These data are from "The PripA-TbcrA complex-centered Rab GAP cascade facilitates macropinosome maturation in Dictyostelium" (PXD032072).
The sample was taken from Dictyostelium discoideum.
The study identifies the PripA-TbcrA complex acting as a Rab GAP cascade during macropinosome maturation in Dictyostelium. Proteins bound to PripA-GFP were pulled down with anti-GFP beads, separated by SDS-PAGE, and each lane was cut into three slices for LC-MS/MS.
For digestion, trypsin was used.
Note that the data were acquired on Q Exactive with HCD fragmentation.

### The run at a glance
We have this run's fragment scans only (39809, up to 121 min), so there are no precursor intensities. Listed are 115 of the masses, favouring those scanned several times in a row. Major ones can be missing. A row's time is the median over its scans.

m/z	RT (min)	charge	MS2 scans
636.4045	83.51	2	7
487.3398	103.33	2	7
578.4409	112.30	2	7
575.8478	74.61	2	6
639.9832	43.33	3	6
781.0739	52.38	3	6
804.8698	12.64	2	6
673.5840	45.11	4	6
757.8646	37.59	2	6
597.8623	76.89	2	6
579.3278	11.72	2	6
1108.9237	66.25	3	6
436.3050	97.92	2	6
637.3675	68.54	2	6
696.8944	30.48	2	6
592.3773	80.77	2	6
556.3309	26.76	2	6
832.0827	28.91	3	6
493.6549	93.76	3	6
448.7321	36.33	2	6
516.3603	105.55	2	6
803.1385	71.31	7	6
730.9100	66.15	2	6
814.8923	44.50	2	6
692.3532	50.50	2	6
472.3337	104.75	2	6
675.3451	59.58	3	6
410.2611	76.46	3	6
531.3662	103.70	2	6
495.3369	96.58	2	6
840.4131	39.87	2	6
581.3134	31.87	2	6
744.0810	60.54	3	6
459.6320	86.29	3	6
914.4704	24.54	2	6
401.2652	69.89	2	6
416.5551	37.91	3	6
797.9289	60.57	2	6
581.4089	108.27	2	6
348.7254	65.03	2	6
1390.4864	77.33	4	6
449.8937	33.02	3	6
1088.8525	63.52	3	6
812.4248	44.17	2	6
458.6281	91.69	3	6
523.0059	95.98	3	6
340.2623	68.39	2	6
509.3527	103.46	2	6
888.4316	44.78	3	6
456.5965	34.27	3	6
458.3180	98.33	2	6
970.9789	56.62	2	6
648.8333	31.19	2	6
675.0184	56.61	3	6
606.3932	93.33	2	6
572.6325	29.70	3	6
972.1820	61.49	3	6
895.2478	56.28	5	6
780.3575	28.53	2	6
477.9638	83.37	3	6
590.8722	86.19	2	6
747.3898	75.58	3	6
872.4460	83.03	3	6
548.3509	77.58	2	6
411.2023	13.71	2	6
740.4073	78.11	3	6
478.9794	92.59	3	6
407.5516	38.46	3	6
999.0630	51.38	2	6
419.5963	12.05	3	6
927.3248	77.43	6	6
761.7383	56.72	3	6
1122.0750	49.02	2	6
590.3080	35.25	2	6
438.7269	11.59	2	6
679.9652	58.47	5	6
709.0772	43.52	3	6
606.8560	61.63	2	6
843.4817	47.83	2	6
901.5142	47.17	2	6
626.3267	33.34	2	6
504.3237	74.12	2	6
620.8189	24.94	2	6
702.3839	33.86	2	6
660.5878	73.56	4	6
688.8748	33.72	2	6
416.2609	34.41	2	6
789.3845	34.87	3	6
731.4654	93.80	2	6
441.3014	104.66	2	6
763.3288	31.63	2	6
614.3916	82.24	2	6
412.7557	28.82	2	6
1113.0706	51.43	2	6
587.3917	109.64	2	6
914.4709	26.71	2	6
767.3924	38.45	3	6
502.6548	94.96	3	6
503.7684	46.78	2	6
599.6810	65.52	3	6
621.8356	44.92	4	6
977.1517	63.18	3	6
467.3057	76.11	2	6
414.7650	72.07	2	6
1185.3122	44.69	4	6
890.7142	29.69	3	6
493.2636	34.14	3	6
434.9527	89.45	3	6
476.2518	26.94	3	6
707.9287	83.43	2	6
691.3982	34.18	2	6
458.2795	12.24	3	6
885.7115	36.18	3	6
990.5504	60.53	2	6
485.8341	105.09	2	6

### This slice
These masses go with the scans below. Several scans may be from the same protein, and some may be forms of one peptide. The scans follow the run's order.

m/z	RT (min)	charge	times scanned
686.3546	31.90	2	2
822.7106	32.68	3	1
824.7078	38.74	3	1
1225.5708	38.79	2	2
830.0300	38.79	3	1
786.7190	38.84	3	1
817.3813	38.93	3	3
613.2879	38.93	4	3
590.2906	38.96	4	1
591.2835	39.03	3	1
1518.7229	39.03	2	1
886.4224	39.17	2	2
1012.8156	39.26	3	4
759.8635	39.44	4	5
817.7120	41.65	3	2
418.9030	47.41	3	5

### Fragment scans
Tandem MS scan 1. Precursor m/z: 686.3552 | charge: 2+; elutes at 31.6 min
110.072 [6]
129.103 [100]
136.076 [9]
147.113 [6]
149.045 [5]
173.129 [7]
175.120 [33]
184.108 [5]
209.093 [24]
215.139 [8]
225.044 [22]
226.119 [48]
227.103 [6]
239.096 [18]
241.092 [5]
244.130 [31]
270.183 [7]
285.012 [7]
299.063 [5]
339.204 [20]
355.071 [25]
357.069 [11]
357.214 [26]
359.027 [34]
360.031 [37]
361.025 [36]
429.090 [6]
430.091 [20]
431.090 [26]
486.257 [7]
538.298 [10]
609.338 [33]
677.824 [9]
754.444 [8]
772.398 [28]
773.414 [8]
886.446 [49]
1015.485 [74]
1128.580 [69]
Best hit: N(deam)KLENYAYTVR
How sure: 0.99
Runners-up: none found
Identified fragments: {"136.076": "immonium Y", "175.120": "y1", "226.119": "b2-H2O", "227.103": "b2-NH3", "244.130": "b2", "339.204": "b3-H2O", "357.214": "b3", "486.257": "b4", "538.298": "y4", "609.338": "y5", "772.398": "y6", "886.446": "y7", "1015.485": "y8", "1128.580": "y9"}

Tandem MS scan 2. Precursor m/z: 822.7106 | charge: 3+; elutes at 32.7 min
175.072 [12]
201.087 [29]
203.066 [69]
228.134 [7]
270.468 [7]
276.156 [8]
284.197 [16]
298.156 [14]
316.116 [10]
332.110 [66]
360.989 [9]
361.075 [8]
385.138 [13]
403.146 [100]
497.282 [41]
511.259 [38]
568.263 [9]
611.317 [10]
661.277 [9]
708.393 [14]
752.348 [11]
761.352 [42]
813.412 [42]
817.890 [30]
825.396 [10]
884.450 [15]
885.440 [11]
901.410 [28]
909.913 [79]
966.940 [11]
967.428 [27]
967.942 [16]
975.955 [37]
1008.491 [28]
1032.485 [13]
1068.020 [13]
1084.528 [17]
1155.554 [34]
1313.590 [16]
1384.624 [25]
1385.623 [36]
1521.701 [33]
Best hit: SDEAINW(ox)LHANDSATKEEYEK
How sure: 0.70
Runners-up: none found
Identified fragments: {"175.072": "a2", "201.087": "int EA", "203.066": "b2", "228.134": "int IN", "276.156": "y2", "316.116": "int DEA", "332.110": "b3", "385.138": "b4-H2O", "403.146": "b4", "568.263": "y4", "752.348": "y13-H2O 2+", "761.352": "y13 2+", "817.890": "y14 2+", "825.396": "y6", "909.913": "y15-H2O 2+", "966.940": "y16-H2O 2+", "967.428": "y16-NH3 2+", "975.955": "y16 2+", "1032.485": "y17 2+", "1068.020": "y18 2+", "1084.528": "y9", "1313.590": "y11", "1384.624": "y12", "1385.623": "y12 iso1", "1521.701": "y13"}

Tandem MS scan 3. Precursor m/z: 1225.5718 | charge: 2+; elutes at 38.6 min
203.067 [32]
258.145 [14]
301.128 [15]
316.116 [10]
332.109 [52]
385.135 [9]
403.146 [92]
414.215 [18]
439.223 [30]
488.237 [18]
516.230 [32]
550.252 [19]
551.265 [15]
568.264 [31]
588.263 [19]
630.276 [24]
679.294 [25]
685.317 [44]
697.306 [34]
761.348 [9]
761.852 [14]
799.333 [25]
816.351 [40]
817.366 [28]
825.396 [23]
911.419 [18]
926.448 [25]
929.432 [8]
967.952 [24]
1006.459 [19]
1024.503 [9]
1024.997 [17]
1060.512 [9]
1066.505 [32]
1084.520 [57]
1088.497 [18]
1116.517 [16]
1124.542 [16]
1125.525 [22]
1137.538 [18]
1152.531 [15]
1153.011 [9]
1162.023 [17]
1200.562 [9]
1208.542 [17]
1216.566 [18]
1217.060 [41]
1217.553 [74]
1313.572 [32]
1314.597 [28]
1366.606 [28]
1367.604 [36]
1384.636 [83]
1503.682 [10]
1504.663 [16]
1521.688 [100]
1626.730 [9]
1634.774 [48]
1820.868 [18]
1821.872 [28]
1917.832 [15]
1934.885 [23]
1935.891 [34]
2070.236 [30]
Best hit: SDEAINWLHANDSATKEEYEK
How sure: 0.99
Runners-up: none found
Identified fragments: {"203.067": "b2", "258.145": "y2-H2O", "301.128": "int NW", "316.116": "int DEA", "332.109": "b3", "385.135": "b4-H2O", "403.146": "b4", "414.215": "int INW", "439.223": "y3", "488.237": "a5", "516.230": "b5", "550.252": "y4-H2O", "568.264": "y4", "630.276": "b6", "679.294": "y5-H2O", "697.306": "y5", "761.348": "y13 2+", "761.852": "y13 2+ iso1", "799.333": "b7-NH3", "816.351": "b7", "825.396": "y6", "911.419": "b8-H2O", "926.448": "y7", "929.432": "b8", "967.952": "y16 2+", "1006.459": "b18 2+", "1024.503": "y17 2+", "1024.997": "y17 2+ iso1", "1066.505": "b9", "1084.520": "y9", "1124.542": "y19 2+", "1137.538": "b10", "1216.566": "precursor-H2O 2+", "1217.060": "precursor-NH3 2+", "1217.553": "precursor-NH3 2+ iso1", "1313.572": "y11", "1366.606": "b12", "1367.604": "y12-NH3", "1384.636": "y12", "1503.682": "y13-H2O", "1504.663": "y13-NH3", "1521.688": "y13", "1634.774": "y14", "1820.868": "y15", "1821.872": "y15 iso1", "1934.885": "y16", "1935.891": "y16 iso1"}

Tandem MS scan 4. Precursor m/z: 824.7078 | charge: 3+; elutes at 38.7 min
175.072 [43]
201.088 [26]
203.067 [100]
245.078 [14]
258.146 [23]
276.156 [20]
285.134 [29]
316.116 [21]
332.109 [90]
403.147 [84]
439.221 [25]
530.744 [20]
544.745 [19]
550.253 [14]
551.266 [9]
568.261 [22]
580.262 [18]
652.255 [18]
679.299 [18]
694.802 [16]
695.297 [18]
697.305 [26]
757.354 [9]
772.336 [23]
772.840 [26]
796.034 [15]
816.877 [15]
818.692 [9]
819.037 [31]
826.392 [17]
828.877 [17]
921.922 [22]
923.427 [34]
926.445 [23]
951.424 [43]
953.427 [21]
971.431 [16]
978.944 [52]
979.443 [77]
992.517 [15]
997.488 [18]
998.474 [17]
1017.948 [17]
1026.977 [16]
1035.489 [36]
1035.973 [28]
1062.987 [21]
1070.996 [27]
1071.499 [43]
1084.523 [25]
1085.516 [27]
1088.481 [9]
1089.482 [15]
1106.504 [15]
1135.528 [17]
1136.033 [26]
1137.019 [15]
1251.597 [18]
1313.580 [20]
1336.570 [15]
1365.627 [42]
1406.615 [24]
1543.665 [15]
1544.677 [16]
Best hit: no peptide assigned

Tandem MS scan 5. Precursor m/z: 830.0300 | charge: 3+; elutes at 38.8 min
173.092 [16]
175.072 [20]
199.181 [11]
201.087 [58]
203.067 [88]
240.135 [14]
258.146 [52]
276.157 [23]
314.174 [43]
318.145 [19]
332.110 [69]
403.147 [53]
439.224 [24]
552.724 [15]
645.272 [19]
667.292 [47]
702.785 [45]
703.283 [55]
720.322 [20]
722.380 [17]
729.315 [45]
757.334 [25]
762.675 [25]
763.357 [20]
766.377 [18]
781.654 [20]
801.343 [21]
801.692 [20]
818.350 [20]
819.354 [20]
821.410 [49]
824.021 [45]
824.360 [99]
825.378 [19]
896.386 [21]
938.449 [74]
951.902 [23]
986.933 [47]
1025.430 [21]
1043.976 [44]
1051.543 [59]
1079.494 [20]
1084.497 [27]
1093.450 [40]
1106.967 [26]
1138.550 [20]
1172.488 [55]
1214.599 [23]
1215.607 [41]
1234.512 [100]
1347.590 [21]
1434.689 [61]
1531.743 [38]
Best hit: none found

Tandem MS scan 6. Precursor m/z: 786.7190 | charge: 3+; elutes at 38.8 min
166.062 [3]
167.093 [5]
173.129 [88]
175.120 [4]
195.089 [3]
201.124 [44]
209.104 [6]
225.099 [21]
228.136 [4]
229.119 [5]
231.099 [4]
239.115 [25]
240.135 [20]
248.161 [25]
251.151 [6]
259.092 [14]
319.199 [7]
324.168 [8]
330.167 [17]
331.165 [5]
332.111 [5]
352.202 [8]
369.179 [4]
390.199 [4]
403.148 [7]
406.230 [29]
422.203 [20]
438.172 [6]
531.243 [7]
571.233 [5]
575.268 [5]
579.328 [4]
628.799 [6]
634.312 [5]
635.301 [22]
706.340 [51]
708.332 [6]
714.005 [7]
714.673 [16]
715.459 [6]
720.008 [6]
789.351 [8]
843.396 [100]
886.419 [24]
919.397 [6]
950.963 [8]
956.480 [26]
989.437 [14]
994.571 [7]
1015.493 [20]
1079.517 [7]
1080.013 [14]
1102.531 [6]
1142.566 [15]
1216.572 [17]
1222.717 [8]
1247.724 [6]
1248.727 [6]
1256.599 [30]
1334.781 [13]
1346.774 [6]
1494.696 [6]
Best hit: TVEEKSDEAINWLHANDSATK
How sure: 0.99
Runners-up: none found
Identified fragments: {"173.129": "a2", "201.124": "b2", "209.104": "int HA", "228.136": "int IN", "229.119": "int VE", "231.099": "int EE-CO", "248.161": "y2", "251.151": "int LH", "259.092": "int EE", "319.199": "y3", "330.167": "b3", "331.165": "int KSD", "332.111": "int SDE", "403.148": "int SDEA", "406.230": "y4", "422.203": "y8 2+", "438.172": "int HAND", "628.799": "y11 2+", "635.301": "y6", "706.340": "y7", "720.008": "y19 3+", "843.396": "y8", "886.419": "y16 2+", "956.480": "y9", "989.437": "b9", "1079.517": "y19 2+", "1080.013": "y19 2+ iso1", "1102.531": "b10", "1142.566": "y10", "1216.572": "b11", "1256.599": "y11"}

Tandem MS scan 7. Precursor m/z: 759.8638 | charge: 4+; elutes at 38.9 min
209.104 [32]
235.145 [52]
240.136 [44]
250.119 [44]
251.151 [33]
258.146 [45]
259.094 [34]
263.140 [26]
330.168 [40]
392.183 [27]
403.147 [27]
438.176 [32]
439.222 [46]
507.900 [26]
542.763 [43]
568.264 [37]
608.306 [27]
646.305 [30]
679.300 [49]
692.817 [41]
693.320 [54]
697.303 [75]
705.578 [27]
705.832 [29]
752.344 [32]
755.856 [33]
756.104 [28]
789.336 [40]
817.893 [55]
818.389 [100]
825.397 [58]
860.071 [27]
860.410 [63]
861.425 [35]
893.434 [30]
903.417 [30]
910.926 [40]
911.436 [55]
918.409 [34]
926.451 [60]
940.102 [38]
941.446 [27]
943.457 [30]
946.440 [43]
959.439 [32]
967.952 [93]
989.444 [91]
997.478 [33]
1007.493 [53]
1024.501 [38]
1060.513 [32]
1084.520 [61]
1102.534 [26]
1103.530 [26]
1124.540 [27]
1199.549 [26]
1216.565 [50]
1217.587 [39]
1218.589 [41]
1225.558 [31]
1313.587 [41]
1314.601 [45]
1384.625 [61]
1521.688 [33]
Compared with scan 3, this peptide measures about 586.30 Da heavier. Recurring here: that scan's y7, y9, y11, y12, y13, y16 2+, y17 2+ and y19 2+. Shifted by that mass: that scan's b3 to 918.409 (b8 here), b4 to 989.444 (b9 here), b5 to 1102.534 (b10 here), b6 to 1216.565 (b11 here).
Best hit: TVEEKSDEAINWLHANDSATKEEYEK
How sure: 0.99
Runners-up: none found
Identified fragments: {"209.104": "int HA", "251.151": "int LH", "258.146": "y2-H2O", "259.094": "int EE", "330.168": "b3", "403.147": "int SDEA", "438.176": "int HAND", "439.222": "y3", "507.900": "y13 3+", "542.763": "y9 2+", "568.264": "y4", "679.300": "y5-H2O", "692.817": "y12 2+", "693.320": "b12-NH3 2+", "697.303": "y5", "752.344": "y13-H2O 2+", "817.893": "y14 2+", "818.389": "b14-NH3 2+", "825.397": "y6", "860.071": "y22 3+", "860.410": "y22 3+ iso1", "910.926": "y15 2+", "918.409": "b8", "926.451": "y7", "959.439": "y16-NH3 2+", "967.952": "y16 2+", "989.444": "b9", "997.478": "y8", "1024.501": "y17 2+", "1084.520": "y9", "1102.534": "b10", "1103.530": "b10 iso1", "1124.540": "y19 2+", "1199.549": "y10", "1216.565": "b11", "1225.558": "y21 2+", "1313.587": "y11", "1314.601": "y11 iso1", "1384.625": "y12", "1521.688": "y13"}

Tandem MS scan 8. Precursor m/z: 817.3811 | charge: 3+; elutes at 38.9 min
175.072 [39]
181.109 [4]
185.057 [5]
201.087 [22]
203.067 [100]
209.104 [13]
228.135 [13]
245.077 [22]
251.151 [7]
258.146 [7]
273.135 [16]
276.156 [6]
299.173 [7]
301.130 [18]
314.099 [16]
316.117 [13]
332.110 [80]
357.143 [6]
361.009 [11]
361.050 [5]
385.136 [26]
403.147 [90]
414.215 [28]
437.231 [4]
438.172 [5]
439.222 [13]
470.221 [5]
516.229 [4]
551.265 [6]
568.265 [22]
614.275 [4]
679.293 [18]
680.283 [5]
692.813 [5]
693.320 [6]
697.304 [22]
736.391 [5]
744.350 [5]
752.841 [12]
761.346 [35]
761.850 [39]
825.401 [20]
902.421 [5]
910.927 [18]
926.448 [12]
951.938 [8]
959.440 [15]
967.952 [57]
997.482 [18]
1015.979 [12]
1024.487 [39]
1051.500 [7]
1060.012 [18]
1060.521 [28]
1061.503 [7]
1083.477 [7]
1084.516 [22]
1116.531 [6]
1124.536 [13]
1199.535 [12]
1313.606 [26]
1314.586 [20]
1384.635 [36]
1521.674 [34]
Same neutral mass as scan 3, in a different charge state and at about the same time. The peaks in common include that scan's y7, y9, y12, y13, y13 2+, y16 2+, y17 2+ and y19 2+.
Best hit: SDEAINWLHANDSATKEEYEK
How sure: 0.99
Runners-up: none found
Identified fragments: {"175.072": "a2", "181.109": "int HA-CO", "185.057": "b2-H2O", "201.087": "int EA", "203.067": "b2", "209.104": "int HA", "228.135": "int IN", "245.077": "int DE", "251.151": "int LH", "258.146": "y2-H2O", "273.135": "int NW-CO", "276.156": "y2", "299.173": "int AIN", "301.130": "int NW", "314.099": "b3-H2O", "316.117": "int DEA", "332.110": "b3", "385.136": "b4-H2O", "403.147": "b4", "414.215": "int INW", "437.231": "int WLH", "438.172": "int HAND", "439.222": "y3", "516.229": "b5", "568.265": "y4", "679.293": "y5-H2O", "680.283": "y5-NH3", "692.813": "y12 2+", "693.320": "y12 2+ iso1", "697.304": "y5", "752.841": "y13-NH3 2+", "761.346": "y13 2+", "761.850": "y13 2+ iso1", "825.401": "y6", "902.421": "y15-NH3 2+", "910.927": "y15 2+", "926.448": "y7", "959.440": "y16-NH3 2+", "967.952": "y16 2+", "997.482": "y8", "1015.979": "y17-NH3 2+", "1024.487": "y17 2+", "1051.500": "y18-NH3 2+", "1060.012": "y18 2+", "1060.521": "y18 2+ iso1", "1084.516": "y9", "1124.536": "y19 2+", "1199.535": "y10", "1313.606": "y11", "1384.635": "y12", "1521.674": "y13"}

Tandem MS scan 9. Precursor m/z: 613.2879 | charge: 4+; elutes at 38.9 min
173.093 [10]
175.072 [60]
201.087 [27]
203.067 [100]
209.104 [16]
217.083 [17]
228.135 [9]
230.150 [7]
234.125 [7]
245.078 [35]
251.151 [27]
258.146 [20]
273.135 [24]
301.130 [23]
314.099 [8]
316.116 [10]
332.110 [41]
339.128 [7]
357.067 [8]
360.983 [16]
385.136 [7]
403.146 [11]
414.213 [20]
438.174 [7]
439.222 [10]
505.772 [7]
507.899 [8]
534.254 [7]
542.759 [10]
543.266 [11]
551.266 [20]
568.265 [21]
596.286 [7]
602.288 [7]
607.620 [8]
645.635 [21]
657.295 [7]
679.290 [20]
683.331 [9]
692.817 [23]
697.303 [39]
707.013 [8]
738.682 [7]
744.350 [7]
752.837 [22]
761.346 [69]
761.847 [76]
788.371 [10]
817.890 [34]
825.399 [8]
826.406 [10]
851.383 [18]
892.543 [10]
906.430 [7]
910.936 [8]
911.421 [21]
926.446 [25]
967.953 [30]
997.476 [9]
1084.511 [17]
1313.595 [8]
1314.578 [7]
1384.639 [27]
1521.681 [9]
Same neutral mass as scan 8, in a different charge state and at about the same time. Recurring here: that scan's y9, y11, y12, y12 2+, y13, y13 2+, y15 2+ and y16 2+.
Best hit: SDEAINWLHANDSATKEEYEK
How sure: 0.99
Runners-up: none found
Identified fragments: {"173.093": "int AT", "175.072": "a2", "201.087": "int EA", "203.067": "b2", "209.104": "int HA", "217.083": "int DE-CO", "228.135": "int IN", "230.150": "int TK", "245.078": "int DE", "251.151": "int LH", "258.146": "y2-H2O", "273.135": "int NW-CO", "301.130": "int NW", "314.099": "b3-H2O", "316.116": "int DEA", "332.110": "b3", "385.136": "b4-H2O", "403.146": "b4", "414.213": "int INW", "438.174": "int HAND", "439.222": "y3", "507.899": "y13 3+", "534.254": "y9-NH3 2+", "542.759": "y9 2+", "568.265": "y4", "607.620": "y15 3+", "645.635": "y16 3+", "657.295": "y11 2+", "679.290": "y5-H2O", "683.331": "y17 3+", "692.817": "y12 2+", "697.303": "y5", "707.013": "y18 3+", "752.837": "y13-NH3 2+", "761.346": "y13 2+", "761.847": "y13 2+ iso1", "788.371": "y20 3+", "817.890": "y14 2+", "825.399": "y6", "910.936": "y15 2+", "911.421": "b8-H2O", "926.446": "y7", "967.953": "y16 2+", "997.476": "y8", "1084.511": "y9", "1313.595": "y11", "1384.639": "y12", "1521.681": "y13"}

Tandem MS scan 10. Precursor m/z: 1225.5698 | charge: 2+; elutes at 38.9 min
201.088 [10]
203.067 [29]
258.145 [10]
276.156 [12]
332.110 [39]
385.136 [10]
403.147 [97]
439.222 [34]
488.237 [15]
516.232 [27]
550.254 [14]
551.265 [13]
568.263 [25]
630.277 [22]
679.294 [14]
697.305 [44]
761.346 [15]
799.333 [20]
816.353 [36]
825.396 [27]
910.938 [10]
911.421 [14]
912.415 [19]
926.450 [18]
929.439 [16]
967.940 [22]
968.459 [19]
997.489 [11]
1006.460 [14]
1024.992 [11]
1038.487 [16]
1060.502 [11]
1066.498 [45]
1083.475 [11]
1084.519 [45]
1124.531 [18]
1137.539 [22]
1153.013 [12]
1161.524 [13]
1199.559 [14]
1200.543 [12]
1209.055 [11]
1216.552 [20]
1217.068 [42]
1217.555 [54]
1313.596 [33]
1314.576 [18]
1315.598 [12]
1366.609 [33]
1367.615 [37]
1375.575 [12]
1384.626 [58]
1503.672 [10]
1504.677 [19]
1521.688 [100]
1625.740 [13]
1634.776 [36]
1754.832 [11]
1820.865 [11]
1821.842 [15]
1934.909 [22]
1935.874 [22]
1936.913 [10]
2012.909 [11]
Same neutral mass as scan 9, at another charge and at about the same time. Shared peaks include scan 9's y8, y9, y11, y12, y13, y13 2+, y15 2+ and y16 2+.
Best hit: SDEAINWLHANDSATKEEYEK
How sure: 0.99
Runners-up: none found
Identified fragments: {"201.088": "int EA", "203.067": "b2", "258.145": "y2-H2O", "276.156": "y2", "332.110": "b3", "385.136": "b4-H2O", "403.147": "b4", "439.222": "y3", "488.237": "a5", "516.232": "b5", "550.254": "y4-H2O", "568.263": "y4", "630.277": "b6", "679.294": "y5-H2O", "697.305": "y5", "761.346": "y13 2+", "799.333": "b7-NH3", "816.353": "b7", "825.396": "y6", "910.938": "y15 2+", "911.421": "b8-H2O", "912.415": "b8-NH3", "926.450": "y7", "929.439": "b8", "967.940": "y16 2+", "997.489": "y8", "1006.460": "b18 2+", "1066.498": "b9", "1084.519": "y9", "1124.531": "y19 2+", "1137.539": "b10", "1199.559": "y10", "1216.552": "precursor-H2O 2+", "1313.596": "y11", "1366.609": "b12", "1367.615": "y12-NH3", "1384.626": "y12", "1503.672": "y13-H2O", "1504.677": "y13-NH3", "1521.688": "y13", "1625.740": "b15", "1634.776": "y14", "1820.865": "y15", "1934.909": "y16"}

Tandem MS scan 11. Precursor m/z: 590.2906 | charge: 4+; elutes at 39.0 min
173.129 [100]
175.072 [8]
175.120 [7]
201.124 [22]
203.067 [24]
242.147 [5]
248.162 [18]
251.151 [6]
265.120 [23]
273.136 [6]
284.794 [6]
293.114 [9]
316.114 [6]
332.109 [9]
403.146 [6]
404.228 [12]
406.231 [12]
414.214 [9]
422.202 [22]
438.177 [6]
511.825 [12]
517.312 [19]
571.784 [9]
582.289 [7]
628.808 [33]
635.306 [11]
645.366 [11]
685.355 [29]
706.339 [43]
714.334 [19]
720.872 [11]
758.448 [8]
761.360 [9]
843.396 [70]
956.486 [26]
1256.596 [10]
Same neutral mass as scan 6, at another charge and at about the same time. The peaks in common include scan 6's y4, y6, y7, y8, y8 2+, y9, y11 and y11 2+.
Best hit: TVEEKSDEAINWLHANDSATK
How sure: 0.99
Runners-up: none found
Identified fragments: {"173.129": "a2", "175.072": "int SD-CO", "201.124": "b2", "203.067": "int SD", "248.162": "y2", "251.151": "int LH", "316.114": "int DEA", "332.109": "int SDE", "403.146": "int SDEA", "406.231": "y4", "414.214": "int INW", "422.202": "y8 2+", "438.177": "int HAND", "571.784": "y10 2+", "628.808": "y11 2+", "635.306": "y6", "685.355": "y12 2+", "706.339": "y7", "720.872": "y13 2+", "843.396": "y8", "956.486": "y9", "1256.596": "y11"}

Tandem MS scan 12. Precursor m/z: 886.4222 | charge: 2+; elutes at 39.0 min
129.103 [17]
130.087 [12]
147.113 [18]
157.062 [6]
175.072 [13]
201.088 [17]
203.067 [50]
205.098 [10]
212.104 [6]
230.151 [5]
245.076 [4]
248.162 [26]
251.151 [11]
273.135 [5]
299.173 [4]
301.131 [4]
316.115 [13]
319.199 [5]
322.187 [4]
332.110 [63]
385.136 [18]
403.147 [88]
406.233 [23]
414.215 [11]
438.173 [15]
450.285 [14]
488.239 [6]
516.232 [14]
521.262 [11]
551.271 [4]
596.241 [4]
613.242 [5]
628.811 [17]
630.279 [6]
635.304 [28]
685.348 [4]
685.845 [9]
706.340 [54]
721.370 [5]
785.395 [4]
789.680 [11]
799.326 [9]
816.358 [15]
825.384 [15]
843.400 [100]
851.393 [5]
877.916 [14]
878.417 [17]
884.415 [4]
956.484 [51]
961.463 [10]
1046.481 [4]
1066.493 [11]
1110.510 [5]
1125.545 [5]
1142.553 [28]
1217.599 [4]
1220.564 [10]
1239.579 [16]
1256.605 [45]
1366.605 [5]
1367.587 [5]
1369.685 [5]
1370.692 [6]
Compared with scan 11, this peptide measures about 586.30 Da lighter. Shared peaks include that scan's y4, y6, y7, y8, y9, y11, y11 2+ and y12 2+.
Best hit: SDEAINWLHANDSATK
How sure: 0.99
Runners-up: none found
Identified fragments: {"129.103": "y1-H2O", "130.087": "y1-NH3", "147.113": "y1", "175.072": "a2", "201.088": "int EA", "203.067": "b2", "230.151": "y2-H2O", "245.076": "int DE", "248.162": "y2", "251.151": "int LH", "273.135": "int NW-CO", "299.173": "int AIN", "301.131": "int NW", "316.115": "int DEA", "319.199": "y3", "322.187": "int LHA", "332.110": "b3", "385.136": "b4-H2O", "403.147": "b4", "406.233": "y4", "414.215": "int INW", "438.173": "int HAND", "488.239": "a5", "516.232": "b5", "521.262": "y5", "551.271": "int NWLH", "613.242": "b6-NH3", "628.811": "y11 2+", "630.279": "b6", "635.304": "y6", "685.348": "y12 2+", "706.340": "y7", "785.395": "y14 2+", "799.326": "b7-NH3", "816.358": "b7", "825.384": "y8-H2O", "843.400": "y8", "956.484": "y9", "1066.493": "b9", "1125.545": "y10-NH3", "1142.553": "y10", "1239.579": "y11-NH3", "1256.605": "y11", "1366.605": "b12", "1369.685": "y12", "1370.692": "y12 iso1"}

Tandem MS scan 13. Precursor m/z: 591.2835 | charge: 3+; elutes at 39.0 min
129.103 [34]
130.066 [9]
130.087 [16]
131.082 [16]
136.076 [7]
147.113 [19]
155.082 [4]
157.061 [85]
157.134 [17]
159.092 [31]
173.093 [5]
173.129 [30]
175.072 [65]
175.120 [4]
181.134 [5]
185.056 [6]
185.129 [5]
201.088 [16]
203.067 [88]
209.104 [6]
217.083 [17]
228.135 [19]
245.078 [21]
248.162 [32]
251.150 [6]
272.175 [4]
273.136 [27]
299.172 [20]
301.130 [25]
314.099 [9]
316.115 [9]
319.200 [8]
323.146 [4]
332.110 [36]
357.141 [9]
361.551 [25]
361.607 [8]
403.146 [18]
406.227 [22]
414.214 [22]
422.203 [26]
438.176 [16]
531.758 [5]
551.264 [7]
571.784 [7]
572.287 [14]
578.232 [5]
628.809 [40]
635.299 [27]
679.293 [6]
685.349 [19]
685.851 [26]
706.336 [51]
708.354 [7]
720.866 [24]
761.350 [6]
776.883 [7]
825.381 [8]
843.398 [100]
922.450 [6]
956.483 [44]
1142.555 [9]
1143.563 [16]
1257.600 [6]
The same neutral mass as scan 12, in a different charge state and at about the same time. Shared peaks include that scan's y4, y6, y7, y8, y9, y10, y11 2+ and y12 2+.
Best hit: SDEAINWLHANDSATK
How sure: 0.99
Runners-up: none found
Identified fragments: {"129.103": "y1-H2O", "130.087": "y1-NH3", "147.113": "y1", "155.082": "int AT-H2O", "157.134": "int AI-CO", "159.092": "immonium W", "173.093": "int AT", "175.072": "a2", "185.056": "b2-H2O", "185.129": "int AI", "201.088": "int EA", "203.067": "b2", "209.104": "int HA", "217.083": "int DE-CO", "228.135": "int IN", "245.078": "int DE", "248.162": "y2", "251.150": "int LH", "273.136": "int NW-CO", "299.172": "int AIN", "301.130": "int NW", "314.099": "b3-H2O", "316.115": "int DEA", "319.200": "y3", "323.146": "int HAN", "332.110": "b3", "403.146": "b4", "406.227": "y4", "414.214": "int INW", "422.203": "y8 2+", "438.176": "int HAND", "571.784": "y10 2+", "628.809": "y11 2+", "635.299": "y6", "685.349": "y12 2+", "685.851": "y12 2+ iso1", "706.336": "y7", "720.866": "y13 2+", "776.883": "y14-NH3 2+", "825.381": "y8-H2O", "843.398": "y8", "956.483": "y9", "1142.555": "y10"}

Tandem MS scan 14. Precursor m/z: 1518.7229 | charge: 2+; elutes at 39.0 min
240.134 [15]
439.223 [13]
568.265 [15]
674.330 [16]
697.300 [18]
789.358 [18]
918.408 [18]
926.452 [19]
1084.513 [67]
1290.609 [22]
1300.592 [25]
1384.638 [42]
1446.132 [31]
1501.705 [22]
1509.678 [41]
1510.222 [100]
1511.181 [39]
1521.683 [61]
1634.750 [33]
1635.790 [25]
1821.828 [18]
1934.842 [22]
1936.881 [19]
The same neutral mass as scan 7, in a different charge state and at about the same time. Shared peaks include scan 7's b8, y3, y4, y5, y7, y9, y12 and y13.
Best hit: TVEEKSDEAINWLHANDSATKEEYEK
How sure: 0.90
Runners-up: none found
Identified fragments: {"439.223": "y3", "568.265": "y4", "674.330": "b6", "697.300": "y5", "789.358": "b7", "918.408": "b8", "926.452": "y7", "1084.513": "y9", "1290.609": "b23-H2O 2+", "1384.638": "y12", "1509.678": "precursor-H2O 2+", "1510.222": "precursor-NH3 2+", "1521.683": "y13", "1634.750": "y14", "1635.790": "b14-NH3"}

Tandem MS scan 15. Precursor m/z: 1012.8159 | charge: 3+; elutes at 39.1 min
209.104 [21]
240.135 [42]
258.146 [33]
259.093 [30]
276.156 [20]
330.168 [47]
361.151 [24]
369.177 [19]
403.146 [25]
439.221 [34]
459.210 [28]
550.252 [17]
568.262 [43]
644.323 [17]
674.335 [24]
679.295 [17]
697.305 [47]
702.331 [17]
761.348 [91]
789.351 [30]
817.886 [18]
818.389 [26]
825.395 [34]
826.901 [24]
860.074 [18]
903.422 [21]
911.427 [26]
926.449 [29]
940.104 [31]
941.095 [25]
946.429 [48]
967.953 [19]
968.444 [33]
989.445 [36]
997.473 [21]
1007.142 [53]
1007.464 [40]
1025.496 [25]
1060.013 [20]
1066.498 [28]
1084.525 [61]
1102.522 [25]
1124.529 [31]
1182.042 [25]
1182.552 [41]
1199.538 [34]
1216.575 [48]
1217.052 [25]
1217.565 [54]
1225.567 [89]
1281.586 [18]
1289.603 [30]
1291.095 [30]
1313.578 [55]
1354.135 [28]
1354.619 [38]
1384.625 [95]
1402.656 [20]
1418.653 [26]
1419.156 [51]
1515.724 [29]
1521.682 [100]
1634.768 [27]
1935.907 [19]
Same neutral mass as scan 7, in a different charge state and at about the same time. Shared peaks include that scan's y10, y11, y12, y13, y14 2+, y16 2+, y19 2+ and y21 2+.
Best hit: TVEEKSDEAINWLHANDSATKEEYEK
How sure: 0.99
Runners-up: none found
Identified fragments: {"209.104": "int HA", "258.146": "y2-H2O", "259.093": "int EE", "276.156": "y2", "330.168": "b3", "403.146": "int SDEA", "439.221": "y3", "459.210": "b4", "550.252": "y4-H2O", "568.262": "y4", "674.335": "b6", "679.295": "y5-H2O", "697.305": "y5", "761.348": "y13 2+", "789.351": "b7", "817.886": "y14 2+", "818.389": "b14-NH3 2+", "825.395": "y6", "826.901": "b14 2+", "926.449": "y7", "967.953": "y16 2+", "968.444": "b17-NH3 2+", "989.445": "b9", "997.473": "y8", "1007.142": "precursor-NH3 3+", "1060.013": "y18 2+", "1066.498": "y9-H2O", "1084.525": "y9", "1102.522": "b10", "1124.529": "y19 2+", "1182.042": "y20 2+", "1182.552": "y20 2+ iso1", "1199.538": "y10", "1216.575": "b11", "1217.052": "y21-NH3 2+", "1225.567": "y21 2+", "1289.603": "y22 2+", "1291.095": "b23-NH3 2+", "1313.578": "y11", "1354.135": "y23 2+", "1384.625": "y12", "1402.656": "b12", "1418.653": "y24 2+", "1419.156": "y24 2+ iso1", "1515.724": "b13", "1521.682": "y13", "1634.768": "y14", "1935.907": "b17-NH3"}

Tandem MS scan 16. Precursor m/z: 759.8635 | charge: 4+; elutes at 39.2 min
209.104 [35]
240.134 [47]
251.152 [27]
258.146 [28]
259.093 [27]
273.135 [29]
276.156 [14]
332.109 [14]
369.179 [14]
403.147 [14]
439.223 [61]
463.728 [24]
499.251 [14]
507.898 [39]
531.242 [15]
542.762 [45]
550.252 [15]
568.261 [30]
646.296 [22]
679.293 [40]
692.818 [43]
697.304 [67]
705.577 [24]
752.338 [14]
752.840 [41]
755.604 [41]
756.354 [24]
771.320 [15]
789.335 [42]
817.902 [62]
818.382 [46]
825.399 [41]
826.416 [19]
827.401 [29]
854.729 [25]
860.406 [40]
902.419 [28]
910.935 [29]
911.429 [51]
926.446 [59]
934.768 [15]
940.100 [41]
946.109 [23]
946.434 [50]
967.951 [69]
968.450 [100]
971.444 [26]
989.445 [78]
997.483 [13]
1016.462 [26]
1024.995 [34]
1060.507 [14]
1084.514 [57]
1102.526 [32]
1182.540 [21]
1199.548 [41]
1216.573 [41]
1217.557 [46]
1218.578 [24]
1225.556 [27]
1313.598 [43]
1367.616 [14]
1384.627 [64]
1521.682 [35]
The same neutral mass as scan 15, at another charge and at about the same time. The peaks in common include scan 15's y9, y10, y11, y12, y13, y14 2+, y16 2+ and y21 2+.
Best hit: TVEEKSDEAINWLHANDSATKEEYEK
How sure: 0.99
Runners-up: none found
Identified fragments: {"209.104": "int HA", "251.152": "int LH", "258.146": "y2-H2O", "259.093": "int EE", "276.156": "y2", "332.109": "int SDE", "403.147": "int SDEA", "439.223": "y3", "463.728": "y7 2+", "499.251": "y8 2+", "507.898": "y13 3+", "542.762": "y9 2+", "550.252": "y4-H2O", "568.261": "y4", "679.293": "y5-H2O", "692.818": "y12 2+", "697.304": "y5", "752.338": "y13-H2O 2+", "752.840": "y13-NH3 2+", "755.604": "precursor-NH3 4+", "817.902": "y14 2+", "818.382": "b14-NH3 2+", "825.399": "y6", "902.419": "y15-NH3 2+", "910.935": "y15 2+", "911.429": "y15 2+ iso1", "926.446": "y7", "946.109": "y24 3+", "967.951": "y16 2+", "968.450": "b17-NH3 2+", "971.444": "b9-H2O", "989.445": "b9", "997.483": "y8", "1084.514": "y9", "1102.526": "b10", "1199.548": "y10", "1216.573": "b11", "1225.556": "y21 2+", "1313.598": "y11", "1367.616": "y12-NH3", "1384.627": "y12", "1521.682": "y13"}

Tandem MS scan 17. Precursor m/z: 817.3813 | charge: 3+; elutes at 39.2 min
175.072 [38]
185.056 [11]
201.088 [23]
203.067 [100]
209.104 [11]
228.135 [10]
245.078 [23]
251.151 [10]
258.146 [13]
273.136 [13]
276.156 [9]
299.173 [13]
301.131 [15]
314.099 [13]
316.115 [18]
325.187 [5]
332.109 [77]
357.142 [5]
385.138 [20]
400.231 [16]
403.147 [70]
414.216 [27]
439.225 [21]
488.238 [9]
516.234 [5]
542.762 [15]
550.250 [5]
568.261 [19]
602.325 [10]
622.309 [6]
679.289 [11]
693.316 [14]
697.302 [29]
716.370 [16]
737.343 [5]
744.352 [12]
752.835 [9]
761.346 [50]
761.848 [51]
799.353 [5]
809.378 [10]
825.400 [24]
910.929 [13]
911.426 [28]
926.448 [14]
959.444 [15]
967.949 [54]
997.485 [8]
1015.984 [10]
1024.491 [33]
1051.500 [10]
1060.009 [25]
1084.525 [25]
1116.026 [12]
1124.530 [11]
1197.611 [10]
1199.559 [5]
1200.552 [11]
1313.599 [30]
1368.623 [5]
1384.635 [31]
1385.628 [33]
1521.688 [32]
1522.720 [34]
The same neutral mass as scan 9, at another charge and at about the same time. Shared peaks include that scan's y9, y9 2+, y11, y12, y13, y13 2+, y15 2+ and y16 2+.
Best hit: SDEAINWLHANDSATKEEYEK
How sure: 0.99
Runners-up: none found
Identified fragments: {"175.072": "a2", "185.056": "b2-H2O", "201.088": "int EA", "203.067": "b2", "209.104": "int HA", "228.135": "int IN", "245.078": "int DE", "251.151": "int LH", "258.146": "y2-H2O", "273.136": "int NW-CO", "276.156": "y2", "299.173": "int AIN", "301.131": "int NW", "314.099": "b3-H2O", "316.115": "int DEA", "332.109": "b3", "385.138": "b4-H2O", "403.147": "b4", "414.216": "int INW", "488.238": "a5", "516.234": "b5", "542.762": "y9 2+", "550.250": "y4-H2O", "568.261": "y4", "679.289": "y5-H2O", "697.302": "y5", "752.835": "y13-NH3 2+", "761.346": "y13 2+", "761.848": "y13 2+ iso1", "809.378": "y14-NH3 2+", "825.400": "y6", "910.929": "y15 2+", "911.426": "b8-H2O", "926.448": "y7", "959.444": "y16-NH3 2+", "967.949": "y16 2+", "997.485": "y8", "1015.984": "y17-NH3 2+", "1024.491": "y17 2+", "1051.500": "y18-NH3 2+", "1060.009": "y18 2+", "1084.525": "y9", "1116.026": "y19-NH3 2+", "1124.530": "y19 2+", "1313.599": "y11", "1384.635": "y12", "1385.628": "y12 iso1", "1521.688": "y13"}

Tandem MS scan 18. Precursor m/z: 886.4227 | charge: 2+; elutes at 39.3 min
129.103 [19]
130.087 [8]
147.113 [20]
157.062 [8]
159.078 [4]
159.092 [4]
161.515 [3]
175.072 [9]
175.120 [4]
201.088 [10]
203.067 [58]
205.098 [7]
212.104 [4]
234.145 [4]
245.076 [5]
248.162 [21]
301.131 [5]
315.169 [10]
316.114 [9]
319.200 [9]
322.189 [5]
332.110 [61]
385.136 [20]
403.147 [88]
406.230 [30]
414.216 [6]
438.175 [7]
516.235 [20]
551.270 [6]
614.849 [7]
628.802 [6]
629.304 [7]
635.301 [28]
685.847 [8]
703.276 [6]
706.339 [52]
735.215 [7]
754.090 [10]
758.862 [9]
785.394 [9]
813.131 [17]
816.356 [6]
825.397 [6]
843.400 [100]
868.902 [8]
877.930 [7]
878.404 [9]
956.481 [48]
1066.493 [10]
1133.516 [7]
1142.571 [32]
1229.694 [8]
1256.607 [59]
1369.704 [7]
Same precursor as scan 12 and at about the same time. The peaks in common include that scan's y7, y8, y9, y10, y11, y11 2+, y12 and y14 2+.
Best hit: SDEAINWLHANDSATK
How sure: 0.99
Runners-up: none found
Identified fragments: {"129.103": "y1-H2O", "130.087": "y1-NH3", "147.113": "y1", "159.078": "int SA", "159.092": "immonium W", "175.072": "a2", "201.088": "int EA", "203.067": "b2", "245.076": "int DE", "248.162": "y2", "301.131": "int NW", "316.114": "int DEA", "319.200": "y3", "322.189": "int LHA", "332.110": "b3", "385.136": "b4-H2O", "403.147": "b4", "406.230": "y4", "414.216": "int INW", "438.175": "int HAND", "516.235": "b5", "628.802": "y11 2+", "629.304": "y11 2+ iso1", "635.301": "y6", "706.339": "y7", "785.394": "y14 2+", "816.356": "b7", "825.397": "y8-H2O", "843.400": "y8", "956.481": "y9", "1066.493": "b9", "1142.571": "y10", "1256.607": "y11", "1369.704": "y12"}

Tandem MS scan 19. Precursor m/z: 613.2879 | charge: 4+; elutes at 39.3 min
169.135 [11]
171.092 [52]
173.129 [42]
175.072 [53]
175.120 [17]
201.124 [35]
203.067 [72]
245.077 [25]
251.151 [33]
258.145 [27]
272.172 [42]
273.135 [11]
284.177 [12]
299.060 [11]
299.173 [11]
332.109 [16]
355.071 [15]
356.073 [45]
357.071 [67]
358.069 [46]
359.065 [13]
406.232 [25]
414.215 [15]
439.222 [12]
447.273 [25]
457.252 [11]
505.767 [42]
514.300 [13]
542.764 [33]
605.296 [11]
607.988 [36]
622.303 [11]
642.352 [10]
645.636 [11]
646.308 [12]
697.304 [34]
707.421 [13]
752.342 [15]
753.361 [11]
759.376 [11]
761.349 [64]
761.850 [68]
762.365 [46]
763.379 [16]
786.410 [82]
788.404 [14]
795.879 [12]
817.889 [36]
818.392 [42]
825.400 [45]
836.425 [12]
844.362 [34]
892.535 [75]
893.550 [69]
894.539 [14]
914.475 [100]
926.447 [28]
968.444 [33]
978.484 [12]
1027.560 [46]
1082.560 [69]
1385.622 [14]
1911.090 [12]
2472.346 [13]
The same precursor as scan 9 and at about the same time. Recurring here: that scan's y3, y5, y6, y7, y9 2+, y13 2+, y14 2+ and y16 3+.
Best hit: SDEAINWLHANDSATKEEYEK
How sure: 0.99
Runners-up: none found
Identified fragments: {"175.072": "a2", "203.067": "b2", "258.145": "y2-H2O", "299.173": "int AIN", "332.109": "b3", "414.215": "int INW", "439.222": "y3", "542.764": "y9 2+", "645.636": "y16 3+", "697.304": "y5", "752.342": "y13-H2O 2+", "761.349": "y13 2+", "761.850": "y13 2+ iso1", "817.889": "y14 2+", "818.392": "y14 2+ iso1", "825.400": "y6", "926.447": "y7"}

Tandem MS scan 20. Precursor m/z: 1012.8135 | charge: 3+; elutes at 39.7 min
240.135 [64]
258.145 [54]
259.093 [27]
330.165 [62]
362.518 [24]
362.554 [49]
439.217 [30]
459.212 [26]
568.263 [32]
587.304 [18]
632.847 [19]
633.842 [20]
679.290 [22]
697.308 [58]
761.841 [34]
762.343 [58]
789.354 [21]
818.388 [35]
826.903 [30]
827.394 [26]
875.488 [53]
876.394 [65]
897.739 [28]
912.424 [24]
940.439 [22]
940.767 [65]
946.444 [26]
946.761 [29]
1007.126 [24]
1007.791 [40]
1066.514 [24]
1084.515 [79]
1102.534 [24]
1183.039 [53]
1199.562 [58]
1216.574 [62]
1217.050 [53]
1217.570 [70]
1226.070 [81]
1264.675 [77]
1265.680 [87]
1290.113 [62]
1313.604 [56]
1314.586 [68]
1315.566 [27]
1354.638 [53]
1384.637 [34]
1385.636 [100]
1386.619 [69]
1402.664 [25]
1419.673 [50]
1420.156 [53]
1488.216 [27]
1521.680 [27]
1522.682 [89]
The same neutral mass as scan 16, at another charge. The peaks in common include scan 16's y3, y4, y5, y9, y10, y11, y12 and y13.
Best hit: TVEEKSDEAINWLHANDSATKEEYEK
How sure: 0.99
Runners-up: none found
Identified fragments: {"258.145": "y2-H2O", "259.093": "int EE", "330.165": "b3", "439.217": "y3", "459.212": "b4", "568.263": "y4", "587.304": "b5", "679.290": "y5-H2O", "697.308": "y5", "789.354": "b7", "818.388": "b14-NH3 2+", "826.903": "b14 2+", "1007.126": "precursor-NH3 3+", "1066.514": "y9-H2O", "1084.515": "y9", "1102.534": "b10", "1199.562": "y10", "1216.574": "b11", "1217.050": "y21-NH3 2+", "1217.570": "b11 iso1", "1226.070": "b22-H2O 2+", "1313.604": "y11", "1384.637": "y12", "1385.636": "b12-NH3", "1402.664": "b12", "1521.680": "y13"}

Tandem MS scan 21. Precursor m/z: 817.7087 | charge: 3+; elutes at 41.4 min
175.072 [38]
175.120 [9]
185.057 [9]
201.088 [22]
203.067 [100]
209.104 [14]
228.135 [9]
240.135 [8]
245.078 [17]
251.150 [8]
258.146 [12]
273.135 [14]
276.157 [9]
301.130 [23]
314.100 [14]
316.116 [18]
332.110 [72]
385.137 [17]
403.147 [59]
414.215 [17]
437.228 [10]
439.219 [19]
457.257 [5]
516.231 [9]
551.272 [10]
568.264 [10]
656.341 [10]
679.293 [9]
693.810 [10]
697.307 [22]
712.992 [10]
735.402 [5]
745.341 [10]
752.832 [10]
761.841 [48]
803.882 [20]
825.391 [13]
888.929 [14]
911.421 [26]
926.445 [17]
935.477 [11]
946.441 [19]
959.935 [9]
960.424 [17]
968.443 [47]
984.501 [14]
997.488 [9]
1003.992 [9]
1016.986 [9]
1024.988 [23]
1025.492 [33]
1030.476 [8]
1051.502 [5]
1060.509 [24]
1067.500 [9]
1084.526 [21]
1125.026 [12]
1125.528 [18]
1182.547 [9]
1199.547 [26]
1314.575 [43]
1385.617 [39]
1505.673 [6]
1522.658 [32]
Compared with scan 3, the neutral mass is about 0.98 Da heavier. The peaks in common include scan 3's b3, b4, b5, y3, y4, y5, y7 and y9. Shifted by that mass, divided by the ion's charge: scan 3's y11 to 1314.575, y12 to 1385.617, y13 to 1522.658, y13 2+ to 761.841, y16 2+ to 968.443.
Best hit: SDEAINWLHAN(deam)DSATKEEYEK
How sure: 0.99
Runners-up: none found
Identified fragments: {"175.072": "a2", "185.057": "b2-H2O", "201.088": "int EA", "203.067": "b2", "209.104": "int HA", "228.135": "int IN", "245.078": "int DE", "251.150": "int LH", "258.146": "y2-H2O", "273.135": "int NW-CO", "276.157": "y2", "301.130": "int NW", "314.100": "b3-H2O", "316.116": "int DEA", "332.110": "b3", "385.137": "b4-H2O", "403.147": "b4", "414.215": "int INW", "437.228": "int WLH", "439.219": "y3", "516.231": "b5", "551.272": "int NWLH", "568.264": "y4", "679.293": "y5-H2O", "697.307": "y5", "752.832": "y13-H2O 2+", "761.841": "y13 2+", "911.421": "y15 2+", "926.445": "y7", "959.935": "y16-NH3 2+", "968.443": "y16 2+", "997.488": "y8", "1024.988": "y17 2+", "1025.492": "y17 2+ iso1", "1051.502": "y18-H2O 2+", "1060.509": "y18 2+", "1067.500": "y9-NH3", "1084.526": "y9", "1125.026": "y19 2+", "1125.528": "y19 2+ iso1", "1182.547": "y20 2+", "1199.547": "y10", "1314.575": "y11", "1385.617": "y12", "1522.658": "y13"}

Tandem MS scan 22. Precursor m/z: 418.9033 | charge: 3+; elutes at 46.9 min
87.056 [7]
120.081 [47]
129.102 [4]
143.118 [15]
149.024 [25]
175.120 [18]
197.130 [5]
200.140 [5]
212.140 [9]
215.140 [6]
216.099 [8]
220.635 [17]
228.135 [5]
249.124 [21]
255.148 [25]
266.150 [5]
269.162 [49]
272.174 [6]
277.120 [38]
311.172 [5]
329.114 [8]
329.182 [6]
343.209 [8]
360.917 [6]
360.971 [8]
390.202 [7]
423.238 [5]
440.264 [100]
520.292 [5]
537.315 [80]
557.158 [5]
Best hit: FELTNIPPAPR
How sure: 0.99
Runners-up: none found
Identified fragments: {"87.056": "immonium N", "120.081": "immonium F", "175.120": "y1", "197.130": "int LT-H2O", "200.140": "int NI-CO", "215.140": "int LT", "216.099": "int TN", "220.635": "y4 2+", "228.135": "int NI", "249.124": "a2", "255.148": "y2-NH3", "266.150": "int PPA", "269.162": "y5 2+", "272.174": "y2", "277.120": "b2", "311.172": "int LTN-H2O", "329.182": "int LTN", "343.209": "y3", "390.202": "b3", "423.238": "y4-NH3", "440.264": "y4", "520.292": "y5-NH3", "537.315": "y5"}

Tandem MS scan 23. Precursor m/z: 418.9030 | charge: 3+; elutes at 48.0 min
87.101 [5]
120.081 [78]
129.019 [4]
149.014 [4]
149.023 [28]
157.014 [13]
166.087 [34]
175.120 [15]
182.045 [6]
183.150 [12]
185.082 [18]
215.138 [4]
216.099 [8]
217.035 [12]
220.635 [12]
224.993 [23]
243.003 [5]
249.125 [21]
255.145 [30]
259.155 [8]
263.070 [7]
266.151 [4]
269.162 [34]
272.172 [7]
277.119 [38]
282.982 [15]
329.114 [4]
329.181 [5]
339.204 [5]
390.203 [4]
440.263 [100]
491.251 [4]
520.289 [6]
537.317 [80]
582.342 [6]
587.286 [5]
The same precursor as scan 22. Shared peaks include that scan's b2, b3, y1, y2, y4, y4 2+, y5 and y5 2+.
Best hit: FELTNIPPAPR
How sure: 0.99
Runners-up: none found
Identified fragments: {"120.081": "immonium F", "175.120": "y1", "215.138": "int LT", "216.099": "int TN", "220.635": "y4 2+", "249.125": "a2", "255.145": "y2-NH3", "266.151": "int PPA", "269.162": "y5 2+", "272.172": "y2", "277.119": "b2", "329.181": "int LTN", "390.203": "b3", "440.263": "y4", "491.251": "b4", "520.289": "y5-NH3", "537.317": "y5", "587.286": "b5-H2O"}

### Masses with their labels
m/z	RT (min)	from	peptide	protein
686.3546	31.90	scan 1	N(deam)KLENYAYTVR	hspE-1
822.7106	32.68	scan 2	SDEAINW(ox)LHANDSATKEEYEK (uncertain)	hspE-1, if the peptide is right
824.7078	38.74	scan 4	unknown	-
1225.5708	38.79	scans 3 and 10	SDEAINWLHANDSATKEEYEK	hspE-1
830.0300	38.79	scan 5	unknown	-
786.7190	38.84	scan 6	TVEEKSDEAINWLHANDSATK	hspE-1
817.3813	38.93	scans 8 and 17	SDEAINWLHANDSATKEEYEK	hspE-1
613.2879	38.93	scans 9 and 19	SDEAINWLHANDSATKEEYEK	hspE-1
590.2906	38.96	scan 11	TVEEKSDEAINWLHANDSATK	hspE-1
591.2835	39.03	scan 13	SDEAINWLHANDSATK	hspE-1
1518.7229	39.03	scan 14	TVEEKSDEAINWLHANDSATKEEYEK	hspE-1
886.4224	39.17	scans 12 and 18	SDEAINWLHANDSATK	hspE-1
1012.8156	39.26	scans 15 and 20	TVEEKSDEAINWLHANDSATKEEYEK	hspE-1
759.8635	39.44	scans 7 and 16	TVEEKSDEAINWLHANDSATKEEYEK	hspE-1
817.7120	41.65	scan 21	SDEAINWLHAN(deam)DSATKEEYEK	hspE-1
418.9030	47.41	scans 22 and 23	FELTNIPPAPR	hspE-1

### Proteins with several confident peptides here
- Scans 1, 3, 6, 7, 8, 9, 10, 11, 12, 13, 14, 15, 16, 17, 18, 19, 20, 21, 22 and 23: 6 peptides of Heat shock cognate 70 kDa protein 2 (hspE-1, Q557E0). These scans cover residues 458-468, 539-549 and 568-593 of its 632 residues. Scan 2 may belong here too.